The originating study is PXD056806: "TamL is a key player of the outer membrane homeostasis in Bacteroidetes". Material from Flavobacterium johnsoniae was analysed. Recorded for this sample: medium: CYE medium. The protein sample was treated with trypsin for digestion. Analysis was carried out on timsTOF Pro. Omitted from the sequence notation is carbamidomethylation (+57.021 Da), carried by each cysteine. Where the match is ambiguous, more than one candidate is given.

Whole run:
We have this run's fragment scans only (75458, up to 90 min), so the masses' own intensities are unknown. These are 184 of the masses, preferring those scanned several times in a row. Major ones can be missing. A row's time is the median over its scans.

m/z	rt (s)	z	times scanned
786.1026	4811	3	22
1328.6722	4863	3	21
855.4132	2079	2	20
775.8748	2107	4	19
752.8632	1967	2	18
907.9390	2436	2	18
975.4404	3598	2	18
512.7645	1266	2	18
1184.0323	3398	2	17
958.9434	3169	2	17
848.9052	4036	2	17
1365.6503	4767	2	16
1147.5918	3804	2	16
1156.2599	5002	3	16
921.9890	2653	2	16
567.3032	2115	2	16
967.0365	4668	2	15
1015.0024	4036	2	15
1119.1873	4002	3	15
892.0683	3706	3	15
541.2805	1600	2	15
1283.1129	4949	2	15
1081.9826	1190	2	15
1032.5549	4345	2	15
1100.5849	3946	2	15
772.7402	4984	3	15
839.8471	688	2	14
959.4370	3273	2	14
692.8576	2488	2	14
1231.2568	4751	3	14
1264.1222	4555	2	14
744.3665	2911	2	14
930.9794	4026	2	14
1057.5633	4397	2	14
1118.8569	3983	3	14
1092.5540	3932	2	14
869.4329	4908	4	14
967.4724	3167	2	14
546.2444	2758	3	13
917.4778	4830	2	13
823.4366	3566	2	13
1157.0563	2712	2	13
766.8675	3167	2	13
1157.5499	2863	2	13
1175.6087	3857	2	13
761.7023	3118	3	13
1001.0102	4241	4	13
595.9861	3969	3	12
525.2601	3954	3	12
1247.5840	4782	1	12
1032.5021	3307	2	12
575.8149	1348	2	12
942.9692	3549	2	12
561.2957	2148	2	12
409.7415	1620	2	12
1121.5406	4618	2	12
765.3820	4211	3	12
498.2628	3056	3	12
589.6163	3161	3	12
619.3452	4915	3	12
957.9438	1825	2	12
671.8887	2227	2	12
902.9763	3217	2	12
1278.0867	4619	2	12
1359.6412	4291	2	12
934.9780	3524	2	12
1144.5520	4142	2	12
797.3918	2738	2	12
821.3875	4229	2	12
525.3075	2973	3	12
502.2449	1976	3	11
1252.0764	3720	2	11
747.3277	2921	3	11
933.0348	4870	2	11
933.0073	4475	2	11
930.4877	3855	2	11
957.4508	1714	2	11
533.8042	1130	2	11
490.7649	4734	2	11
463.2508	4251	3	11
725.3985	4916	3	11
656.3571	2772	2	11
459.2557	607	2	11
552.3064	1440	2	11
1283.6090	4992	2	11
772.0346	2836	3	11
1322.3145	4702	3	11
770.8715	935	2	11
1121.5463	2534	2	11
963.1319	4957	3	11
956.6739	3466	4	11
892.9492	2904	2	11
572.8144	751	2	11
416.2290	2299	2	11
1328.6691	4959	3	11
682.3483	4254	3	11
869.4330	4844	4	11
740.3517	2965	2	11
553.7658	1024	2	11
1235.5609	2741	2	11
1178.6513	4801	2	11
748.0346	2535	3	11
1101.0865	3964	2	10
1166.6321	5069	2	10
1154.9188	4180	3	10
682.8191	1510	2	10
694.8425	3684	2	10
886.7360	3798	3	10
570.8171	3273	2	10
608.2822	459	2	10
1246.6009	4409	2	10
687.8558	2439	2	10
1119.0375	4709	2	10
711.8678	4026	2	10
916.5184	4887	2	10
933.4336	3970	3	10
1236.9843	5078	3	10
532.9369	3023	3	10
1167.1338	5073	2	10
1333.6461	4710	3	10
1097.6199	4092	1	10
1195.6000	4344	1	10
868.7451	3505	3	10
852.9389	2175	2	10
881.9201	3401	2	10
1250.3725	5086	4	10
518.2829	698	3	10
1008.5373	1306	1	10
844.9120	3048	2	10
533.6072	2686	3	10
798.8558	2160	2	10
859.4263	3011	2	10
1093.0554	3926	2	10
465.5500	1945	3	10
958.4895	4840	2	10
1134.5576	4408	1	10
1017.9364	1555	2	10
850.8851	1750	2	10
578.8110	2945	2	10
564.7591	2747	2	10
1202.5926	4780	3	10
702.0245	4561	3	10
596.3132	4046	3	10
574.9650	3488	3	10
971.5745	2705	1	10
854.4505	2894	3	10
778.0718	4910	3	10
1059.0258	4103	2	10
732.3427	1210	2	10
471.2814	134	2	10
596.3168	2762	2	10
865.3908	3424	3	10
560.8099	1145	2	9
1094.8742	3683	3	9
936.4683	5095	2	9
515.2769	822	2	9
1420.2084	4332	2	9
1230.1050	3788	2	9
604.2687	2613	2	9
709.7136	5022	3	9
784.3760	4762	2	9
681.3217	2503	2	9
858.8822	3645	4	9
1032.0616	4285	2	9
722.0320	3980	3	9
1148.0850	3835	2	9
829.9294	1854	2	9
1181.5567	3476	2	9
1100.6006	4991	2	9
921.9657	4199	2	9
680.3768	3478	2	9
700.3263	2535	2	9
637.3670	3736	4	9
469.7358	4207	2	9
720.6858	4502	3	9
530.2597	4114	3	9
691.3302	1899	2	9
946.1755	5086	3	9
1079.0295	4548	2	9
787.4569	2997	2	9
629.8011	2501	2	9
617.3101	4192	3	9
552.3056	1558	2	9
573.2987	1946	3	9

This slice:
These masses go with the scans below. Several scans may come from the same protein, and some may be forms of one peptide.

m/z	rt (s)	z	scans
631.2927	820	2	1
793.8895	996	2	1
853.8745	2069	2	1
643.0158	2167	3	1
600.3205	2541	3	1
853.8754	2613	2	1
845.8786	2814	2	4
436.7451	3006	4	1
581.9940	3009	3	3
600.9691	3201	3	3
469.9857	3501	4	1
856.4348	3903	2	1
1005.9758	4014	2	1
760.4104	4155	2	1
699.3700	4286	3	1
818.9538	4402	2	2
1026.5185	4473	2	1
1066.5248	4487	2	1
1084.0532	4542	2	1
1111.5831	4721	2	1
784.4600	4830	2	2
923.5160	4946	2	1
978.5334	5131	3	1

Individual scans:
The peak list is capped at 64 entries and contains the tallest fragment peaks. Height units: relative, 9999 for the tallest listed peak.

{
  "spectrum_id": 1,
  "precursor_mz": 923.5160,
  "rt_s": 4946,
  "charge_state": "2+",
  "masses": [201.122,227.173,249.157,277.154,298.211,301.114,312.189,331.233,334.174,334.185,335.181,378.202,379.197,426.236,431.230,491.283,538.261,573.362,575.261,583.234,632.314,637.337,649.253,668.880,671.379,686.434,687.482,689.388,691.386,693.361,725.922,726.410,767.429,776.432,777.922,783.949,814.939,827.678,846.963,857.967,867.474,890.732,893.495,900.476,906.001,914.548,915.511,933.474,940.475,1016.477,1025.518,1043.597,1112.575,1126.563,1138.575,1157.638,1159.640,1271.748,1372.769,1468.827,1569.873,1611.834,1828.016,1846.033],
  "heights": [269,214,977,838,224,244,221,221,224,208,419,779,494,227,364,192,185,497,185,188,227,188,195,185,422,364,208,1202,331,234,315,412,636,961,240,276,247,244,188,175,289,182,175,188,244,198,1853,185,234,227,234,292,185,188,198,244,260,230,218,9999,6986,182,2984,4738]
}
Rank 1: IYTPTINEDILELIAK [almost certain]
Explained peaks:
- 331.233: y3
- 573.362: y5
- 914.548: y8
- 1043.597: y9
- 1157.638: y10
- 1468.827: y13
- 1569.873: y14
- 277.154: b2
- 378.202: b3
- 689.388: b6
- 201.122: y2-NH3
- 726.410: y13-NH3(2+)
- 776.432: y14-H2O(2+)
- 857.967: y15-H2O(2+)
- 671.379: b6-H2O
- 1611.834: b14-NH3
- 249.157: a2
- 298.211: internal-LIA
- 312.189: internal-PTI
- 426.236: internal-PTIN

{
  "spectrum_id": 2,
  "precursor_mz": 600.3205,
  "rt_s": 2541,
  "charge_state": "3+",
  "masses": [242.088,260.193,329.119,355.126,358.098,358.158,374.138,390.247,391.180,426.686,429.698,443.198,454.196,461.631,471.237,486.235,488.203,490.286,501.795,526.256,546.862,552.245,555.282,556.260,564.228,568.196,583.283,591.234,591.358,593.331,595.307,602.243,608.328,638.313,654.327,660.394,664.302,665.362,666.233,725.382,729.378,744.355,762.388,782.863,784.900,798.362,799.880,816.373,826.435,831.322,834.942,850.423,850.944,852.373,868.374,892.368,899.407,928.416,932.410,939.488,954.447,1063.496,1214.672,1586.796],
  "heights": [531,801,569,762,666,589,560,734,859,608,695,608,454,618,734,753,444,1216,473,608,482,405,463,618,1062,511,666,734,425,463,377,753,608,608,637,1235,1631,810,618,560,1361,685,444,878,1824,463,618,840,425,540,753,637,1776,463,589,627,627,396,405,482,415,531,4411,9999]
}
Rank 1: VIEENPDDKVAVTELK [almost certain]
Explained peaks:
- 260.193: y2
- 490.286: y4
- 660.394: y6
- 501.795: y9(2+)
- 1214.672: y11
- 729.378: y13(2+)
- 1586.796: y14
- 471.237: b4
- 784.900: y14-H2O(2+)

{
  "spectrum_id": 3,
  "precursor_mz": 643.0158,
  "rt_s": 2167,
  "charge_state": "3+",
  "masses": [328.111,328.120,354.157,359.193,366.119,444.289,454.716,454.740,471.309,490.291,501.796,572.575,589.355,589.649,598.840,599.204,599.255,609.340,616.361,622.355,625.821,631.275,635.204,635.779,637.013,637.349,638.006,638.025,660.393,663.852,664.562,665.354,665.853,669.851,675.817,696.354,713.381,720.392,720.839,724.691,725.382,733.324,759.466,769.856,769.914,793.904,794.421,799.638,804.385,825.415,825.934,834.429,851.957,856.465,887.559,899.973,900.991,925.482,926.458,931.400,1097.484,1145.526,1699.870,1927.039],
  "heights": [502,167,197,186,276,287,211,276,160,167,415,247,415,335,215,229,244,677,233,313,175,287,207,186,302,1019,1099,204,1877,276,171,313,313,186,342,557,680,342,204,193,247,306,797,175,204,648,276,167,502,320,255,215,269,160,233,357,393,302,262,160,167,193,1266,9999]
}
Compared with scan 2, the neutral mass is about 128.09 Da heavier. Shared peaks include that scan's y4, y6 and y9(2+).
Rank 1: KVIEENPDDKVAVTELK [almost certain]
Explained peaks:
- 490.291: y4
- 589.355: y5
- 660.393: y6
- 759.466: y7
- 887.559: y8
- 444.289: y8(2+)
- 501.796: y9(2+)
- 793.904: y14(2+)
- 1699.870: y15
- 899.973: y16(2+)
- 713.381: b6
- 669.851: b12(2+)
- 769.914: b14(2+)
- 834.429: b15(2+)
- 598.840: y11-H2O(2+)
- 696.354: b6-NH3
- 454.716: b8-NH3(2+)
- 625.821: b11-NH3(2+)
- 825.415: b15-H2O(2+)
- 637.013: prec-H2O(3+)
- 637.349: prec-NH3(3+)
- 1927.039: prec

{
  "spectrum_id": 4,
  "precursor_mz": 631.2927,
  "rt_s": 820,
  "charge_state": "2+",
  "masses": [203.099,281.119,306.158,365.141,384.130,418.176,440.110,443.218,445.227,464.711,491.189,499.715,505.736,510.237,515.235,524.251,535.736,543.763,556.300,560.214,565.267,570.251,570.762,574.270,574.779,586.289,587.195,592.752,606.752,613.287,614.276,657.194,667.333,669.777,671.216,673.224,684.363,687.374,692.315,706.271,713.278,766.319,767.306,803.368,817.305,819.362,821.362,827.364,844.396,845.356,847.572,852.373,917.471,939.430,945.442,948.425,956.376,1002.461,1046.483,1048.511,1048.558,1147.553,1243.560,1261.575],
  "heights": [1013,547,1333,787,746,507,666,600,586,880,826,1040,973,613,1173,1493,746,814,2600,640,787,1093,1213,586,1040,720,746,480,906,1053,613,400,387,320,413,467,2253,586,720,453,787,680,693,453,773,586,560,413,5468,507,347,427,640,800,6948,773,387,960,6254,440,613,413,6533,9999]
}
Rank 1: NTTTCQLHMR [almost certain]
Explained peaks:
- 306.158: y2
- 443.218: y3
- 556.300: y4
- 684.363: y5
- 844.396: y6
- 945.442: y7
- 1046.483: y8
- 1147.553: y9
- 574.270: y9(2+)
- 706.271: b6
- 819.362: b7
- 667.333: y5-NH3
- 827.364: y6-NH3
- 464.711: y7-NH3(2+)
- 515.235: y8-NH3(2+)
- 565.267: y9-H2O(2+)
- 560.214: b5-H2O
- 1261.575: prec
- 491.189: internal-TTCQ

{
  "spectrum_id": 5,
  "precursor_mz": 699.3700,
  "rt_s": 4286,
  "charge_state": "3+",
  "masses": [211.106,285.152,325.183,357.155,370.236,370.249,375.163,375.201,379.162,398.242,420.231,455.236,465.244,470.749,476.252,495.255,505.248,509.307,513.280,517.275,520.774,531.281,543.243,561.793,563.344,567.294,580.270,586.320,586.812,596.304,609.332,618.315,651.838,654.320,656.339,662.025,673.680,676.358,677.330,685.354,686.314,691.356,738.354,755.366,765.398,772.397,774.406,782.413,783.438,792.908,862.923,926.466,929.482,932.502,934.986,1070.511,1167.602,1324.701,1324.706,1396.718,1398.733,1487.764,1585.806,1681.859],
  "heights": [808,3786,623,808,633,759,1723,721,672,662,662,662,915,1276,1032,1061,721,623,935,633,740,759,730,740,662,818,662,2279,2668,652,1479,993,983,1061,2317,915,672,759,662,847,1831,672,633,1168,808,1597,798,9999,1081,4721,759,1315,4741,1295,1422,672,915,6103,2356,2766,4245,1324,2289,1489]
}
Rank 1: NLGINPYPANLFPVNHTSK [almost certain]
Explained peaks:
- 685.354: y6
- 782.413: y7
- 929.482: y8
- 465.244: y8(2+)
- 1324.701: y12
- 1487.764: y13
- 792.908: y14(2+)
- 934.986: y17(2+)
- 285.152: b3
- 398.242: b4
- 609.332: b6
- 772.397: b7
- 1167.602: b11
- 765.398: y7-NH3
- 513.280: y9-NH3(2+)
- 926.466: y17-NH3(2+)
- 211.106: b2-NH3
- 495.255: b5-NH3
- 755.366: b7-NH3
- 325.183: internal-INP
- 375.163: internal-NPY
- 375.201: internal-NLF
- 656.339: internal-PYPANL

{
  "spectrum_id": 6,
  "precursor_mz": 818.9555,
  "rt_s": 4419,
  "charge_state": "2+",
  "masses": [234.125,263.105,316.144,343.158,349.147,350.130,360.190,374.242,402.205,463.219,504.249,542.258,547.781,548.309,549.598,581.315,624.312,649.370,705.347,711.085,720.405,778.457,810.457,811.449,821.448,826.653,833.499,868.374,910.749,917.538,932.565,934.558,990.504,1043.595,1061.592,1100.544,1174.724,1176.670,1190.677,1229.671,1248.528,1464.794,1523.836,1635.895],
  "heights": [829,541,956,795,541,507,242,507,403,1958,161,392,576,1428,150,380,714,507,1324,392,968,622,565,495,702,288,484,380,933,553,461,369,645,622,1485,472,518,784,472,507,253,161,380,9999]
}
Rank 1: ISDFIEVLSNKPFK [highly likely]
Explained peaks:
- 720.405: y6
- 833.499: y7
- 932.565: y8
- 1061.592: y9
- 1523.836: y13
- 463.219: b4
- 705.347: b6
- 1043.595: y9-H2O
- 1100.544: b10-H2O

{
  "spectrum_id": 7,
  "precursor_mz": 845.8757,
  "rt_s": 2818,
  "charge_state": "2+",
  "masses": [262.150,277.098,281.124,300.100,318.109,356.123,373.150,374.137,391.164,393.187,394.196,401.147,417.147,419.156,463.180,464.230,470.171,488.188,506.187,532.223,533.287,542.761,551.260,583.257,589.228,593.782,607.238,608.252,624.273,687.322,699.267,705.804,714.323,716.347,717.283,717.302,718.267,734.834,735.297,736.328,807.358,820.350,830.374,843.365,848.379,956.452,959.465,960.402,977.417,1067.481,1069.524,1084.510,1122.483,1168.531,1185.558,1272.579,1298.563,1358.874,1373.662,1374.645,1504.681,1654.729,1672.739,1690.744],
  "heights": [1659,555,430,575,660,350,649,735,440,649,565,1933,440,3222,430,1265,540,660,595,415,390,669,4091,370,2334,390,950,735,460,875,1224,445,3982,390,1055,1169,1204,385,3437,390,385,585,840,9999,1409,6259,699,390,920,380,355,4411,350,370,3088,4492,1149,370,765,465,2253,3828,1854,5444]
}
Rank 1: ADMTSTQIEYSAMSR [almost certain]
Explained peaks:
- 262.150: y2
- 393.187: y3
- 464.230: y4
- 551.260: y5
- 714.323: y6
- 843.365: y7
- 956.452: y8
- 1084.510: y9
- 542.761: y9(2+)
- 1185.558: y10
- 1272.579: y11
- 1373.662: y12
- 687.322: y12(2+)
- 1504.681: y13
- 318.109: b3
- 419.156: b4
- 506.187: b5
- 607.238: b6
- 735.297: b7
- 848.379: b8
- 977.417: b9
- 1298.563: b12
- 1067.481: y9-NH3
- 1168.531: y10-NH3
- 300.100: b3-H2O
- 401.147: b4-H2O
- 488.188: b5-H2O
- 589.228: b6-H2O
- 717.283: b7-H2O
- 718.267: b7-NH3
- 830.374: b8-H2O
- 960.402: b9-NH3
- 1122.483: b10-H2O
- 391.164: a4
- 1690.744: prec

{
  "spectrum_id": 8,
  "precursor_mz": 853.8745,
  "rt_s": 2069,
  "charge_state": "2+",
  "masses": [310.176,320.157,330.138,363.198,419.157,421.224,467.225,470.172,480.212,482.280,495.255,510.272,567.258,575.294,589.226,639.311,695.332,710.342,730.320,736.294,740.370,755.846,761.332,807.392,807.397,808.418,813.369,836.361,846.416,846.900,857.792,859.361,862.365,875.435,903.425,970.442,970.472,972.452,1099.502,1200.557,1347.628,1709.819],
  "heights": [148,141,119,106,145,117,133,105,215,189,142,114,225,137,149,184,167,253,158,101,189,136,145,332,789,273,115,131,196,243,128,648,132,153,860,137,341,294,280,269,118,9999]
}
Against scan 7, the neutral mass is about 16.00 Da heavier. The peaks in common include that scan's b4. Shifted by that mass, divided by the ion's charge: that scan's y5 to 567.258, y6 to 730.320, y7 to 859.361, y8 to 972.452, y12(2+) to 695.332.
Rank 1: ADMTSTQIEYSAM[+15.9949]SR [highly likely]
Explained peaks:
- 567.258: y5
- 730.320: y6
- 859.361: y7
- 972.452: y8
- 695.332: y12(2+)
- 419.157: b4
- 589.226: b6-H2O

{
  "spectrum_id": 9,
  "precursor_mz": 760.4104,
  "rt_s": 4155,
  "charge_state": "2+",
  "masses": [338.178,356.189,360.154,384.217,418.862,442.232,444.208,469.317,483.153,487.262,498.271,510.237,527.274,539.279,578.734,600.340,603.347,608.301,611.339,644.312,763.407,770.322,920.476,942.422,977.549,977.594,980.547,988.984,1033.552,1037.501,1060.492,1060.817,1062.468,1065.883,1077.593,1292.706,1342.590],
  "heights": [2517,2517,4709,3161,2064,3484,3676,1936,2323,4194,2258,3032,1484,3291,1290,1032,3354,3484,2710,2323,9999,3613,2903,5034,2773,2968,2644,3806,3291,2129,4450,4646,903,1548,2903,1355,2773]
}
Rank 1: NIDTVTLYLNPTR [almost certain]
Explained peaks:
- 487.262: y4
- 600.340: y5
- 763.407: y6
- 977.549: y8
- 1292.706: y11
- 444.208: b4
- 920.476: b8
- 1033.552: b9
- 356.189: y3-NH3

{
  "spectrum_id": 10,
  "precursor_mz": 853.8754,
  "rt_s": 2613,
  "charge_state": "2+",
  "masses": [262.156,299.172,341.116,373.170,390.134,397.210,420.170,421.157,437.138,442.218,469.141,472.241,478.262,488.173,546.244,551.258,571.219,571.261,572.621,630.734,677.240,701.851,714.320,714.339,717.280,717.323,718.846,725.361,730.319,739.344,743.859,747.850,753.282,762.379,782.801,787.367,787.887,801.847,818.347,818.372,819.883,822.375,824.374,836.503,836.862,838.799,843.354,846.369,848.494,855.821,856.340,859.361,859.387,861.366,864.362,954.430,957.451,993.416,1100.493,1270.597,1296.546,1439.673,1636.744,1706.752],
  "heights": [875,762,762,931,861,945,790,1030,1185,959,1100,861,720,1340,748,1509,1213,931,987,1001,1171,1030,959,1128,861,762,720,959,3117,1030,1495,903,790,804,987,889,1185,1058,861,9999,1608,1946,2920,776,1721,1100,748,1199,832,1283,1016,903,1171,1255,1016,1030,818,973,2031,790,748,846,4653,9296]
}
Relative to scan 7, this peptide measures about 16.00 Da heavier. Recurring here: that scan's y2. Moved by the same mass: that scan's y6 to 730.319, y7 to 859.361, y9 to 1100.493.
Rank 1: ADMTSTQIEYSAM[+15.9949]SR [more likely than not]; alternatively ADM[+15.9949]TSTQIEYSAMSR [less likely]
Explained peaks (best match):
- 262.156: y2
- 730.319: y6
- 859.361: y7
- 1100.493: y9
- 818.347: y14(2+)
- 954.430: y8-H2O
- 1270.597: y11-H2O
- 488.173: b5-H2O
- 717.280: b7-H2O

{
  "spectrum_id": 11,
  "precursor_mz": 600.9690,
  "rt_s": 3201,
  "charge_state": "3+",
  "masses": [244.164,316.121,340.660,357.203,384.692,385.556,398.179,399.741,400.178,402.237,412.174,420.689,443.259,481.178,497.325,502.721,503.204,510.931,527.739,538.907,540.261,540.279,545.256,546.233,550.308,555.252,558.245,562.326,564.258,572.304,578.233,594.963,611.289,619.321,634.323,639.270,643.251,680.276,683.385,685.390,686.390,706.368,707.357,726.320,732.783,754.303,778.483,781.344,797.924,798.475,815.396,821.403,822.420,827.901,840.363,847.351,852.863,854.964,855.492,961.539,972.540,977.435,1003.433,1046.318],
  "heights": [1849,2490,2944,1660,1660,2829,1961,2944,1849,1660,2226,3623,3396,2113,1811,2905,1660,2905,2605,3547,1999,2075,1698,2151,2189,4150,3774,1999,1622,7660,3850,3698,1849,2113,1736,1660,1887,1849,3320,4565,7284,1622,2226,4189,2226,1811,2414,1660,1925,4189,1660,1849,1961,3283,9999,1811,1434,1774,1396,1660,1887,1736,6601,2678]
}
Rank 1: QRDYYNYIIEAQPK [almost certain]
Explained peaks:
- 244.164: y2
- 443.259: y4
- 572.304: y5
- 685.390: y6
- 798.475: y7
- 399.741: y7(2+)
- 961.539: y8
- 726.320: b5
- 840.363: b6
- 420.689: b6(2+)
- 1003.433: b7
- 827.901: b13(2+)
- 545.256: b4-H2O
- 546.233: b4-NH3
- 412.174: b6-NH3(2+)
- 594.963: prec-H2O(3+)

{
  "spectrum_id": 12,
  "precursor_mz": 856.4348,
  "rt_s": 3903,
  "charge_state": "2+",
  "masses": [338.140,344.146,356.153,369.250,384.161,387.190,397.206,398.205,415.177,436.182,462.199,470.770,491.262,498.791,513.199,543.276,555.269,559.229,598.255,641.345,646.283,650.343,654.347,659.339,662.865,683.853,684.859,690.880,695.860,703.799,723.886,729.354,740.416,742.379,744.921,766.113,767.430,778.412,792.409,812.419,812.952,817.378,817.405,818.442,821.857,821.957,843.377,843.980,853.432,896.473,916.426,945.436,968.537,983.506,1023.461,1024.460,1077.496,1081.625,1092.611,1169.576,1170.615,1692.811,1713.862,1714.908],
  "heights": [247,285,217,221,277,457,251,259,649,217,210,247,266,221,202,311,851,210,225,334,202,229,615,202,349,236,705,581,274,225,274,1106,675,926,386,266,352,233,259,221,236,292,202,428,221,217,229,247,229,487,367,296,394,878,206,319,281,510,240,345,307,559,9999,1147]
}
Rank 1: IDDAKWSEIVSAYSK [almost certain]
Explained peaks:
- 397.206: y3
- 555.269: y5
- 654.347: y6
- 767.430: y7
- 896.473: y8
- 983.506: y9
- 1169.576: y10
- 684.859: y12(2+)
- 742.379: y13(2+)
- 344.146: b3
- 415.177: b4
- 543.276: b5
- 729.354: b6
- 945.436: b8
- 387.190: a4

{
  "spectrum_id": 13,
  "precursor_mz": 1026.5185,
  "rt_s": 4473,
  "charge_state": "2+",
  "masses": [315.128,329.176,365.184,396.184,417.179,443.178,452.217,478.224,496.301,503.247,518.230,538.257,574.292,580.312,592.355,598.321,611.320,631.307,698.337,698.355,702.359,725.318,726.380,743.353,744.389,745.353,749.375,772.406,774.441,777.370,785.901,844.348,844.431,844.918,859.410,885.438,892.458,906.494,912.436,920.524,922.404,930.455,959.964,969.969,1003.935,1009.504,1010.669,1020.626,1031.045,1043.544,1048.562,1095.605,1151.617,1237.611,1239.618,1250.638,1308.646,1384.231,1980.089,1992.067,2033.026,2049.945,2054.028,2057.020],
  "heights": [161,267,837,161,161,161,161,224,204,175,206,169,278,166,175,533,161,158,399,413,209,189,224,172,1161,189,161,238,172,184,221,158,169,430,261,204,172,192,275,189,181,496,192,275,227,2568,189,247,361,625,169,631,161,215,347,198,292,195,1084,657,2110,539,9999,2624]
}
Rank 1: IGTSGSLQADIPVDSFVMSK [almost certain]
Explained peaks:
- 365.184: y3
- 611.320: y5
- 698.355: y6
- 912.436: y8
- 1009.504: y9
- 1237.611: y11
- 1308.646: y12
- 969.969: y19(2+)
- 503.247: b6
- 744.389: b8
- 930.455: b10
- 1043.544: b11
- 598.321: b7-H2O
- 726.380: b8-H2O
- 315.128: internal-QAD

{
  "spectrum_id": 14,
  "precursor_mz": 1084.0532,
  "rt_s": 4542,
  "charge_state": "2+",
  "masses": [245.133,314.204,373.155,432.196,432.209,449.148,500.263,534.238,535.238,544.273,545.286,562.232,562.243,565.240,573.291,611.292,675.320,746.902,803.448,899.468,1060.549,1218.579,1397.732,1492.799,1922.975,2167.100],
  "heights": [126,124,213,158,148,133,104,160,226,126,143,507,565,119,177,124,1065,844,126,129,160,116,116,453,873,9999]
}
Rank 1: MIMGEIPVSYEEASELLKK [about even]
Explained peaks:
- 1492.799: y13
- 746.902: y13(2+)
- 803.448: y14(2+)
- 1922.975: y17
- 245.133: b2
- 562.232: b5
- 675.320: b6
- 2167.100: prec

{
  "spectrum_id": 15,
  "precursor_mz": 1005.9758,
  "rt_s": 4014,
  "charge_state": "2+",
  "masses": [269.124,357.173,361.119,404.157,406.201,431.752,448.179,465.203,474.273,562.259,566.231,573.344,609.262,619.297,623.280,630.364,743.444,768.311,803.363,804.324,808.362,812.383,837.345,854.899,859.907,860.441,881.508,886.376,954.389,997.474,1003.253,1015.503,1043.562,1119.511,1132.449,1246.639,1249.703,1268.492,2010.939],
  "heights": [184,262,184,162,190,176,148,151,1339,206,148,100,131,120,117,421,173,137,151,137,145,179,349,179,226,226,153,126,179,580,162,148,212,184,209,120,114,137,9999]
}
Rank 1: EYLCAEAMYHLGVPTTR [almost certain]
Explained peaks:
- 474.273: y4
- 573.344: y5
- 630.364: y6
- 743.444: y7
- 1043.562: y9
- 859.907: y15(2+)
- 406.201: b3
- 566.231: b4
- 837.345: b7
- 1268.492: b10
- 431.752: y8-H2O(2+)
- 997.474: prec-NH3(2+)
- 2010.939: prec
- 361.119: internal-CAE

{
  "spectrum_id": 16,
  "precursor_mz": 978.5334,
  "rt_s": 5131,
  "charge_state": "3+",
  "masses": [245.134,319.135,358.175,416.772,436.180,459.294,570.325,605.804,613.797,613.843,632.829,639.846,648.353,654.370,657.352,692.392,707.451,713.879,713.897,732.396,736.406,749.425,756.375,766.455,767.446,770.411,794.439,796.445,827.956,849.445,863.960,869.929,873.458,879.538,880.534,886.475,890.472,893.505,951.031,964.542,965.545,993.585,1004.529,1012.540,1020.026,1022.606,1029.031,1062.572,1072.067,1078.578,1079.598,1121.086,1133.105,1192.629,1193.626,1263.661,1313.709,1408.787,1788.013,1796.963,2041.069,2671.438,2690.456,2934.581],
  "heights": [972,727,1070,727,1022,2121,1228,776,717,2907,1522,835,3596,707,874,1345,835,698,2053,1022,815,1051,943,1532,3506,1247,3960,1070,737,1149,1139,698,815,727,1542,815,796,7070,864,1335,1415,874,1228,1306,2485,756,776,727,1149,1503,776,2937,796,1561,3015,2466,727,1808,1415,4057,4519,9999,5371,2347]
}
Rank 1: MIPPLTIIAATNFSSIANNAVTYAAGLAK [highly likely]
Explained peaks:
- 459.294: y5
- 794.439: y8
- 893.505: y9
- 964.542: y10
- 1078.578: y11
- 1192.629: y12
- 1263.661: y13
- 732.396: y15(2+)
- 849.445: y17(2+)
- 245.134: b2
- 766.455: b7
- 879.538: b8
- 2041.069: b20
- 2671.438: y27-H2O
- 436.180: internal-NFSS
- 965.545: y10 M+1

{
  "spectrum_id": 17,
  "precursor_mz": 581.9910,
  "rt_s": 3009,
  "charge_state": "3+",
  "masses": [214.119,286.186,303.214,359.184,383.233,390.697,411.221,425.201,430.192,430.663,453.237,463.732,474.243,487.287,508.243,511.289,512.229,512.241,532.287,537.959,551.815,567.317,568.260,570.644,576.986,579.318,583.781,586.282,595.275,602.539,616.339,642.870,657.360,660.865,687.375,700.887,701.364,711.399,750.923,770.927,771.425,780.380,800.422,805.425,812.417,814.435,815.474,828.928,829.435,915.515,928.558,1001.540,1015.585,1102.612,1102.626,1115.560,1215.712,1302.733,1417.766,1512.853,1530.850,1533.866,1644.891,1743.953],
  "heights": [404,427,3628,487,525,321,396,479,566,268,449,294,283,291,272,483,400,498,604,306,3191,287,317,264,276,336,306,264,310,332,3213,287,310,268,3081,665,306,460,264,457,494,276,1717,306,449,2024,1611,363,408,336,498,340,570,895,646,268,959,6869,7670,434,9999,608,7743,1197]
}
Rank 1: VNLDSLSSLKAPTDKR [almost certain]
Explained peaks:
- 303.214: y2
- 616.339: y5
- 687.375: y6
- 815.474: y7
- 928.558: y8
- 1015.585: y9
- 1102.626: y10
- 551.815: y10(2+)
- 1215.712: y11
- 1302.733: y12
- 1417.766: y13
- 1530.850: y14
- 1644.891: y15
- 214.119: b2
- 286.186: y2-NH3
- 642.870: y12-H2O(2+)
- 1512.853: y14-H2O
- 814.435: y15-NH3(2+)
- 425.201: b4-NH3
- 1743.953: prec
- 430.192: internal-NLDS

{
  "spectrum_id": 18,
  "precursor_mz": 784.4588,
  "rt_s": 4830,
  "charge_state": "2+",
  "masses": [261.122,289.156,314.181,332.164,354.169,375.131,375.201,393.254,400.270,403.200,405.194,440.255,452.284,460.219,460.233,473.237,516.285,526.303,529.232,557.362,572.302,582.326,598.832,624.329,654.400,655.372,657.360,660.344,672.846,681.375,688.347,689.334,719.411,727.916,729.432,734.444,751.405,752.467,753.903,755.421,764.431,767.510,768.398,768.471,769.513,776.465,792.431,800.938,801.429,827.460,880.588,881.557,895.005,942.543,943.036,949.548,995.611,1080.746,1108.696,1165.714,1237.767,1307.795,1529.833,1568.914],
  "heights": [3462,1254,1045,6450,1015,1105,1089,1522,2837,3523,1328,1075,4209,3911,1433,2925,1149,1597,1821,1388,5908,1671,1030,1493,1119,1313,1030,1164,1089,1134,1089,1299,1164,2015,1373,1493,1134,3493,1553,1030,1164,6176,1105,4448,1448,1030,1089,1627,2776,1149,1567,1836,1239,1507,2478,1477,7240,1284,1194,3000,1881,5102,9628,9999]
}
Rank 1: IM[+15.9949]AAGLDIPLLSIPK [almost certain]
Explained peaks:
- 557.362: y5
- 767.510: y7
- 880.588: y8
- 995.611: y9
- 1108.696: y10
- 1165.714: y11
- 1307.795: y13
- 654.400: y13(2+)
- 727.916: y14(2+)
- 261.122: b2
- 332.164: b3
- 403.200: b4
- 460.219: b5
- 801.429: b8
- 719.411: y14-NH3(2+)

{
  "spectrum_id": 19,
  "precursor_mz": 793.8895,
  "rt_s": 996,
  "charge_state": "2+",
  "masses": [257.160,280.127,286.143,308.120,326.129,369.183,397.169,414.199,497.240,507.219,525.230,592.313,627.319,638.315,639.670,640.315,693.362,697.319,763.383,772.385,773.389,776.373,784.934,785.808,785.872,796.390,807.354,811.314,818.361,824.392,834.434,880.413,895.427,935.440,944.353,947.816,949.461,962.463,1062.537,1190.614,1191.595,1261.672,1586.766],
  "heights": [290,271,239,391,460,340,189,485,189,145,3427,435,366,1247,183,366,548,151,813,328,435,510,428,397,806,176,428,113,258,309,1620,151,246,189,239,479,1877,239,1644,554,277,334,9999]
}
Rank 1: DVFSASVKDEFSAGK [about even]
Explained peaks:
- 638.315: y6
- 834.434: b8
- 949.461: b9
- 257.160: y3-H2O
- 1586.766: prec

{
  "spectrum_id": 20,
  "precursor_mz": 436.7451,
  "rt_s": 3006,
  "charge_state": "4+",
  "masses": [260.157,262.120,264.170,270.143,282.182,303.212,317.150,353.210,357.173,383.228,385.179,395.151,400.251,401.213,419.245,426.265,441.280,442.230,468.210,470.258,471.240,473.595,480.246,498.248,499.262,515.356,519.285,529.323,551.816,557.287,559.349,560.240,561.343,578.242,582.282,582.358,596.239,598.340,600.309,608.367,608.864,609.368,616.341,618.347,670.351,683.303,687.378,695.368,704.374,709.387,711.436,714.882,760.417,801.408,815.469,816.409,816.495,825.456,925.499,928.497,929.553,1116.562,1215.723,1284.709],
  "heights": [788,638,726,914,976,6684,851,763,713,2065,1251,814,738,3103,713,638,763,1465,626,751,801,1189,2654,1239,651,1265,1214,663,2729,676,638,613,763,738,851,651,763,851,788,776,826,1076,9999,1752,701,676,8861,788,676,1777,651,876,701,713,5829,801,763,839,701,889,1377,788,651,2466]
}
Same neutral mass as scan 17, at another charge and at about the same time. The peaks in common include scan 17's y2, y5, y6, y7, y10(2+) and y11.
Rank 1: VNLDSLSSLKAPTDKR [almost certain]
Explained peaks:
- 303.212: y2
- 519.285: y4
- 616.341: y5
- 687.378: y6
- 815.469: y7
- 551.816: y10(2+)
- 1215.723: y11
- 608.367: y11(2+)
- 709.387: y13(2+)
- 442.230: b4
- 816.409: b8
- 401.213: y3-NH3
- 598.340: y5-H2O
- 670.351: y6-NH3
- 1284.709: y12-H2O
- 270.143: internal-APT
- 608.864: y11(2+) M+1
- 609.368: y11(2+) M+2

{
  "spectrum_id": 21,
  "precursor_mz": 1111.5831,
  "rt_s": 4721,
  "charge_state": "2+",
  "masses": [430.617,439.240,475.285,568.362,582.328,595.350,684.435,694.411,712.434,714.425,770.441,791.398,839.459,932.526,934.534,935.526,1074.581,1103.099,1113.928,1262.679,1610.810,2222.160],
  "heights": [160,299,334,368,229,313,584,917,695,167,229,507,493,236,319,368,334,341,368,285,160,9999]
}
Rank 1: TPLSTIVGYSELLGNSDINTK [highly likely]
Explained peaks:
- 475.285: y4
- 791.398: y7
- 1074.581: y10
- 712.434: b7
- 932.526: b9
- 595.350: b6-H2O
- 694.411: b7-H2O
- 684.435: a7
- 1103.099: prec-NH3(2+)

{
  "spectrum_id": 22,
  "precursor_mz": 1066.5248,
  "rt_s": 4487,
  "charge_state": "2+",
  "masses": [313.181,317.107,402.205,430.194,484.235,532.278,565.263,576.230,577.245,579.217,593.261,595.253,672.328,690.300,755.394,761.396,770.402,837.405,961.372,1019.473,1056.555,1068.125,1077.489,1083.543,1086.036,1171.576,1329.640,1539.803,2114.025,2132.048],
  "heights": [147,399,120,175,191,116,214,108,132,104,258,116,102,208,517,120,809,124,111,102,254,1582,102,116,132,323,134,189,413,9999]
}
Rank 1: unidentified

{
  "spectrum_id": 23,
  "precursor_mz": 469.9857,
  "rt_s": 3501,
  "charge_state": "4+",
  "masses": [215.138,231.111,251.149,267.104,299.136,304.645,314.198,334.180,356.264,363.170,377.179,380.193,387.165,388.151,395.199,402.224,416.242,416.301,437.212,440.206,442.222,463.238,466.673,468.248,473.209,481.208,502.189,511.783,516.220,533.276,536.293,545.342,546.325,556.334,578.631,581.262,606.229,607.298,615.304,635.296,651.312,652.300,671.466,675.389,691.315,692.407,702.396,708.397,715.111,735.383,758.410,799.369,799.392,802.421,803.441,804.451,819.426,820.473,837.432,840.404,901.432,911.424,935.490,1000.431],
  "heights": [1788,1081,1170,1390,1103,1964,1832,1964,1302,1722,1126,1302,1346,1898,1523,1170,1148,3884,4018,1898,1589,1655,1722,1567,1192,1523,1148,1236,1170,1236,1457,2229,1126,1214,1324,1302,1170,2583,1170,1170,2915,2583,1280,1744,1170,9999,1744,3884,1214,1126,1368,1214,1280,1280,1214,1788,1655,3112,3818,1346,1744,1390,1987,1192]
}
Rank 1: GSGLHEVDFDQFEIKR [highly likely]
Explained peaks:
- 416.301: y3
- 545.342: y4
- 692.407: y5
- 820.473: y6
- 935.490: y7
- 468.248: y7(2+)
- 607.298: y15(3+)
- 581.262: b6
- 675.389: y5-NH3
- 803.441: y6-NH3
- 402.224: y6-NH3(2+)
- 533.276: y8-NH3(2+)
- 901.432: y15-H2O(2+)
- 380.193: internal-LHE
- 437.212: internal-GLHE

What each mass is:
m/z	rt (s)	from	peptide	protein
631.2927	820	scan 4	NTTTCQLHMR	Succinate dehydrogenase / fumarate reductase iron-sulfur subunit (A0A1M6UT79)
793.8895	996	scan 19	DVFSASVKDEFSAGK (uncertain)	TonB-dependent receptor (A0A1J7BRC4), if the peptide is right
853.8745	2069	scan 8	ADMTSTQIEYSAM[+15.9949]SR	Lipoprotein (A0A1M5H9Y4)
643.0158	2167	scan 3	KVIEENPDDKVAVTELK	ATP-binding protein (A5FFI7)
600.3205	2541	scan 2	VIEENPDDKVAVTELK	ATP-binding protein (A5FFI7)
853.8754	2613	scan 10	ADMTSTQIEYSAM[+15.9949]SR (site uncertain)	Lipoprotein (A0A1M5H9Y4)
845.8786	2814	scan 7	ADMTSTQIEYSAMSR	Lipoprotein (A0A1M5H9Y4)
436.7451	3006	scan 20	VNLDSLSSLKAPTDKR	Lipoprotein (A0A1M5H9Y4)
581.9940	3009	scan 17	VNLDSLSSLKAPTDKR	Lipoprotein (A0A1M5H9Y4)
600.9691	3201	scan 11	QRDYYNYIIEAQPK	CoA-binding domain-containing protein (A5FN25)
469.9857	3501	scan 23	GSGLHEVDFDQFEIKR	Transcriptional regulator, AraC family (A5FJ56)
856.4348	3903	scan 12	IDDAKWSEIVSAYSK	Lipoprotein (A0A1M5H9Y4)
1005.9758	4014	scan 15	EYLCAEAMYHLGVPTTR	ydiU
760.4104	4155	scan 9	NIDTVTLYLNPTR	CoA-binding domain-containing protein (A5FN25)
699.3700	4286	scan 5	NLGINPYPANLFPVNHTSK	lysS
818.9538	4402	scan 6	ISDFIEVLSNKPFK	ATP-binding protein (A5FFI7)
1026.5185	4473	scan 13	IGTSGSLQADIPVDSFVMSK	Uridine phosphorylase (A5FG12)
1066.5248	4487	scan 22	unlabelled	-
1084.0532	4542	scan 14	MIMGEIPVSYEEASELLKK (uncertain)	murQ, if the peptide is right
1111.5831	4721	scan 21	TPLSTIVGYSELLGNSDINTK	histidine kinase (A5FM98)
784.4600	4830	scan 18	IM[+15.9949]AAGLDIPLLSIPK	UspA domain protein (A5FEX1)
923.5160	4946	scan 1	IYTPTINEDILELIAK	ATP-binding protein (A5FFI7)
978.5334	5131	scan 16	MIPPLTIIAATNFSSIANNAVTYAAGLAK	UspA domain protein (A5FEX1)

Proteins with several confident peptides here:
- Scans 1, 2, 3 and 6: 4 peptides of ATP-binding protein (Fjoh_3012, A5FFI7). These scans cover residues 545-561, 718-731 and 759-774 of its 1071 residues.
- Scans 7, 8, 10, 12, 17 and 20: 3 peptides of Lipoprotein (SAMN05444388_101765, A0A1M5H9Y4). These scans cover residues 23-37 and 65-95 of its 141 residues.
- Scans 9 and 11: 2 peptides of CoA-binding domain-containing protein (Fjoh_0363, A5FN25). These scans cover residues 58-84 of its 122 residues.
- Scans 16 and 18: 2 peptides of UspA domain protein (Fjoh_3232, A5FEX1). These scans cover residues 1-29 and 262-276 of its 277 residues.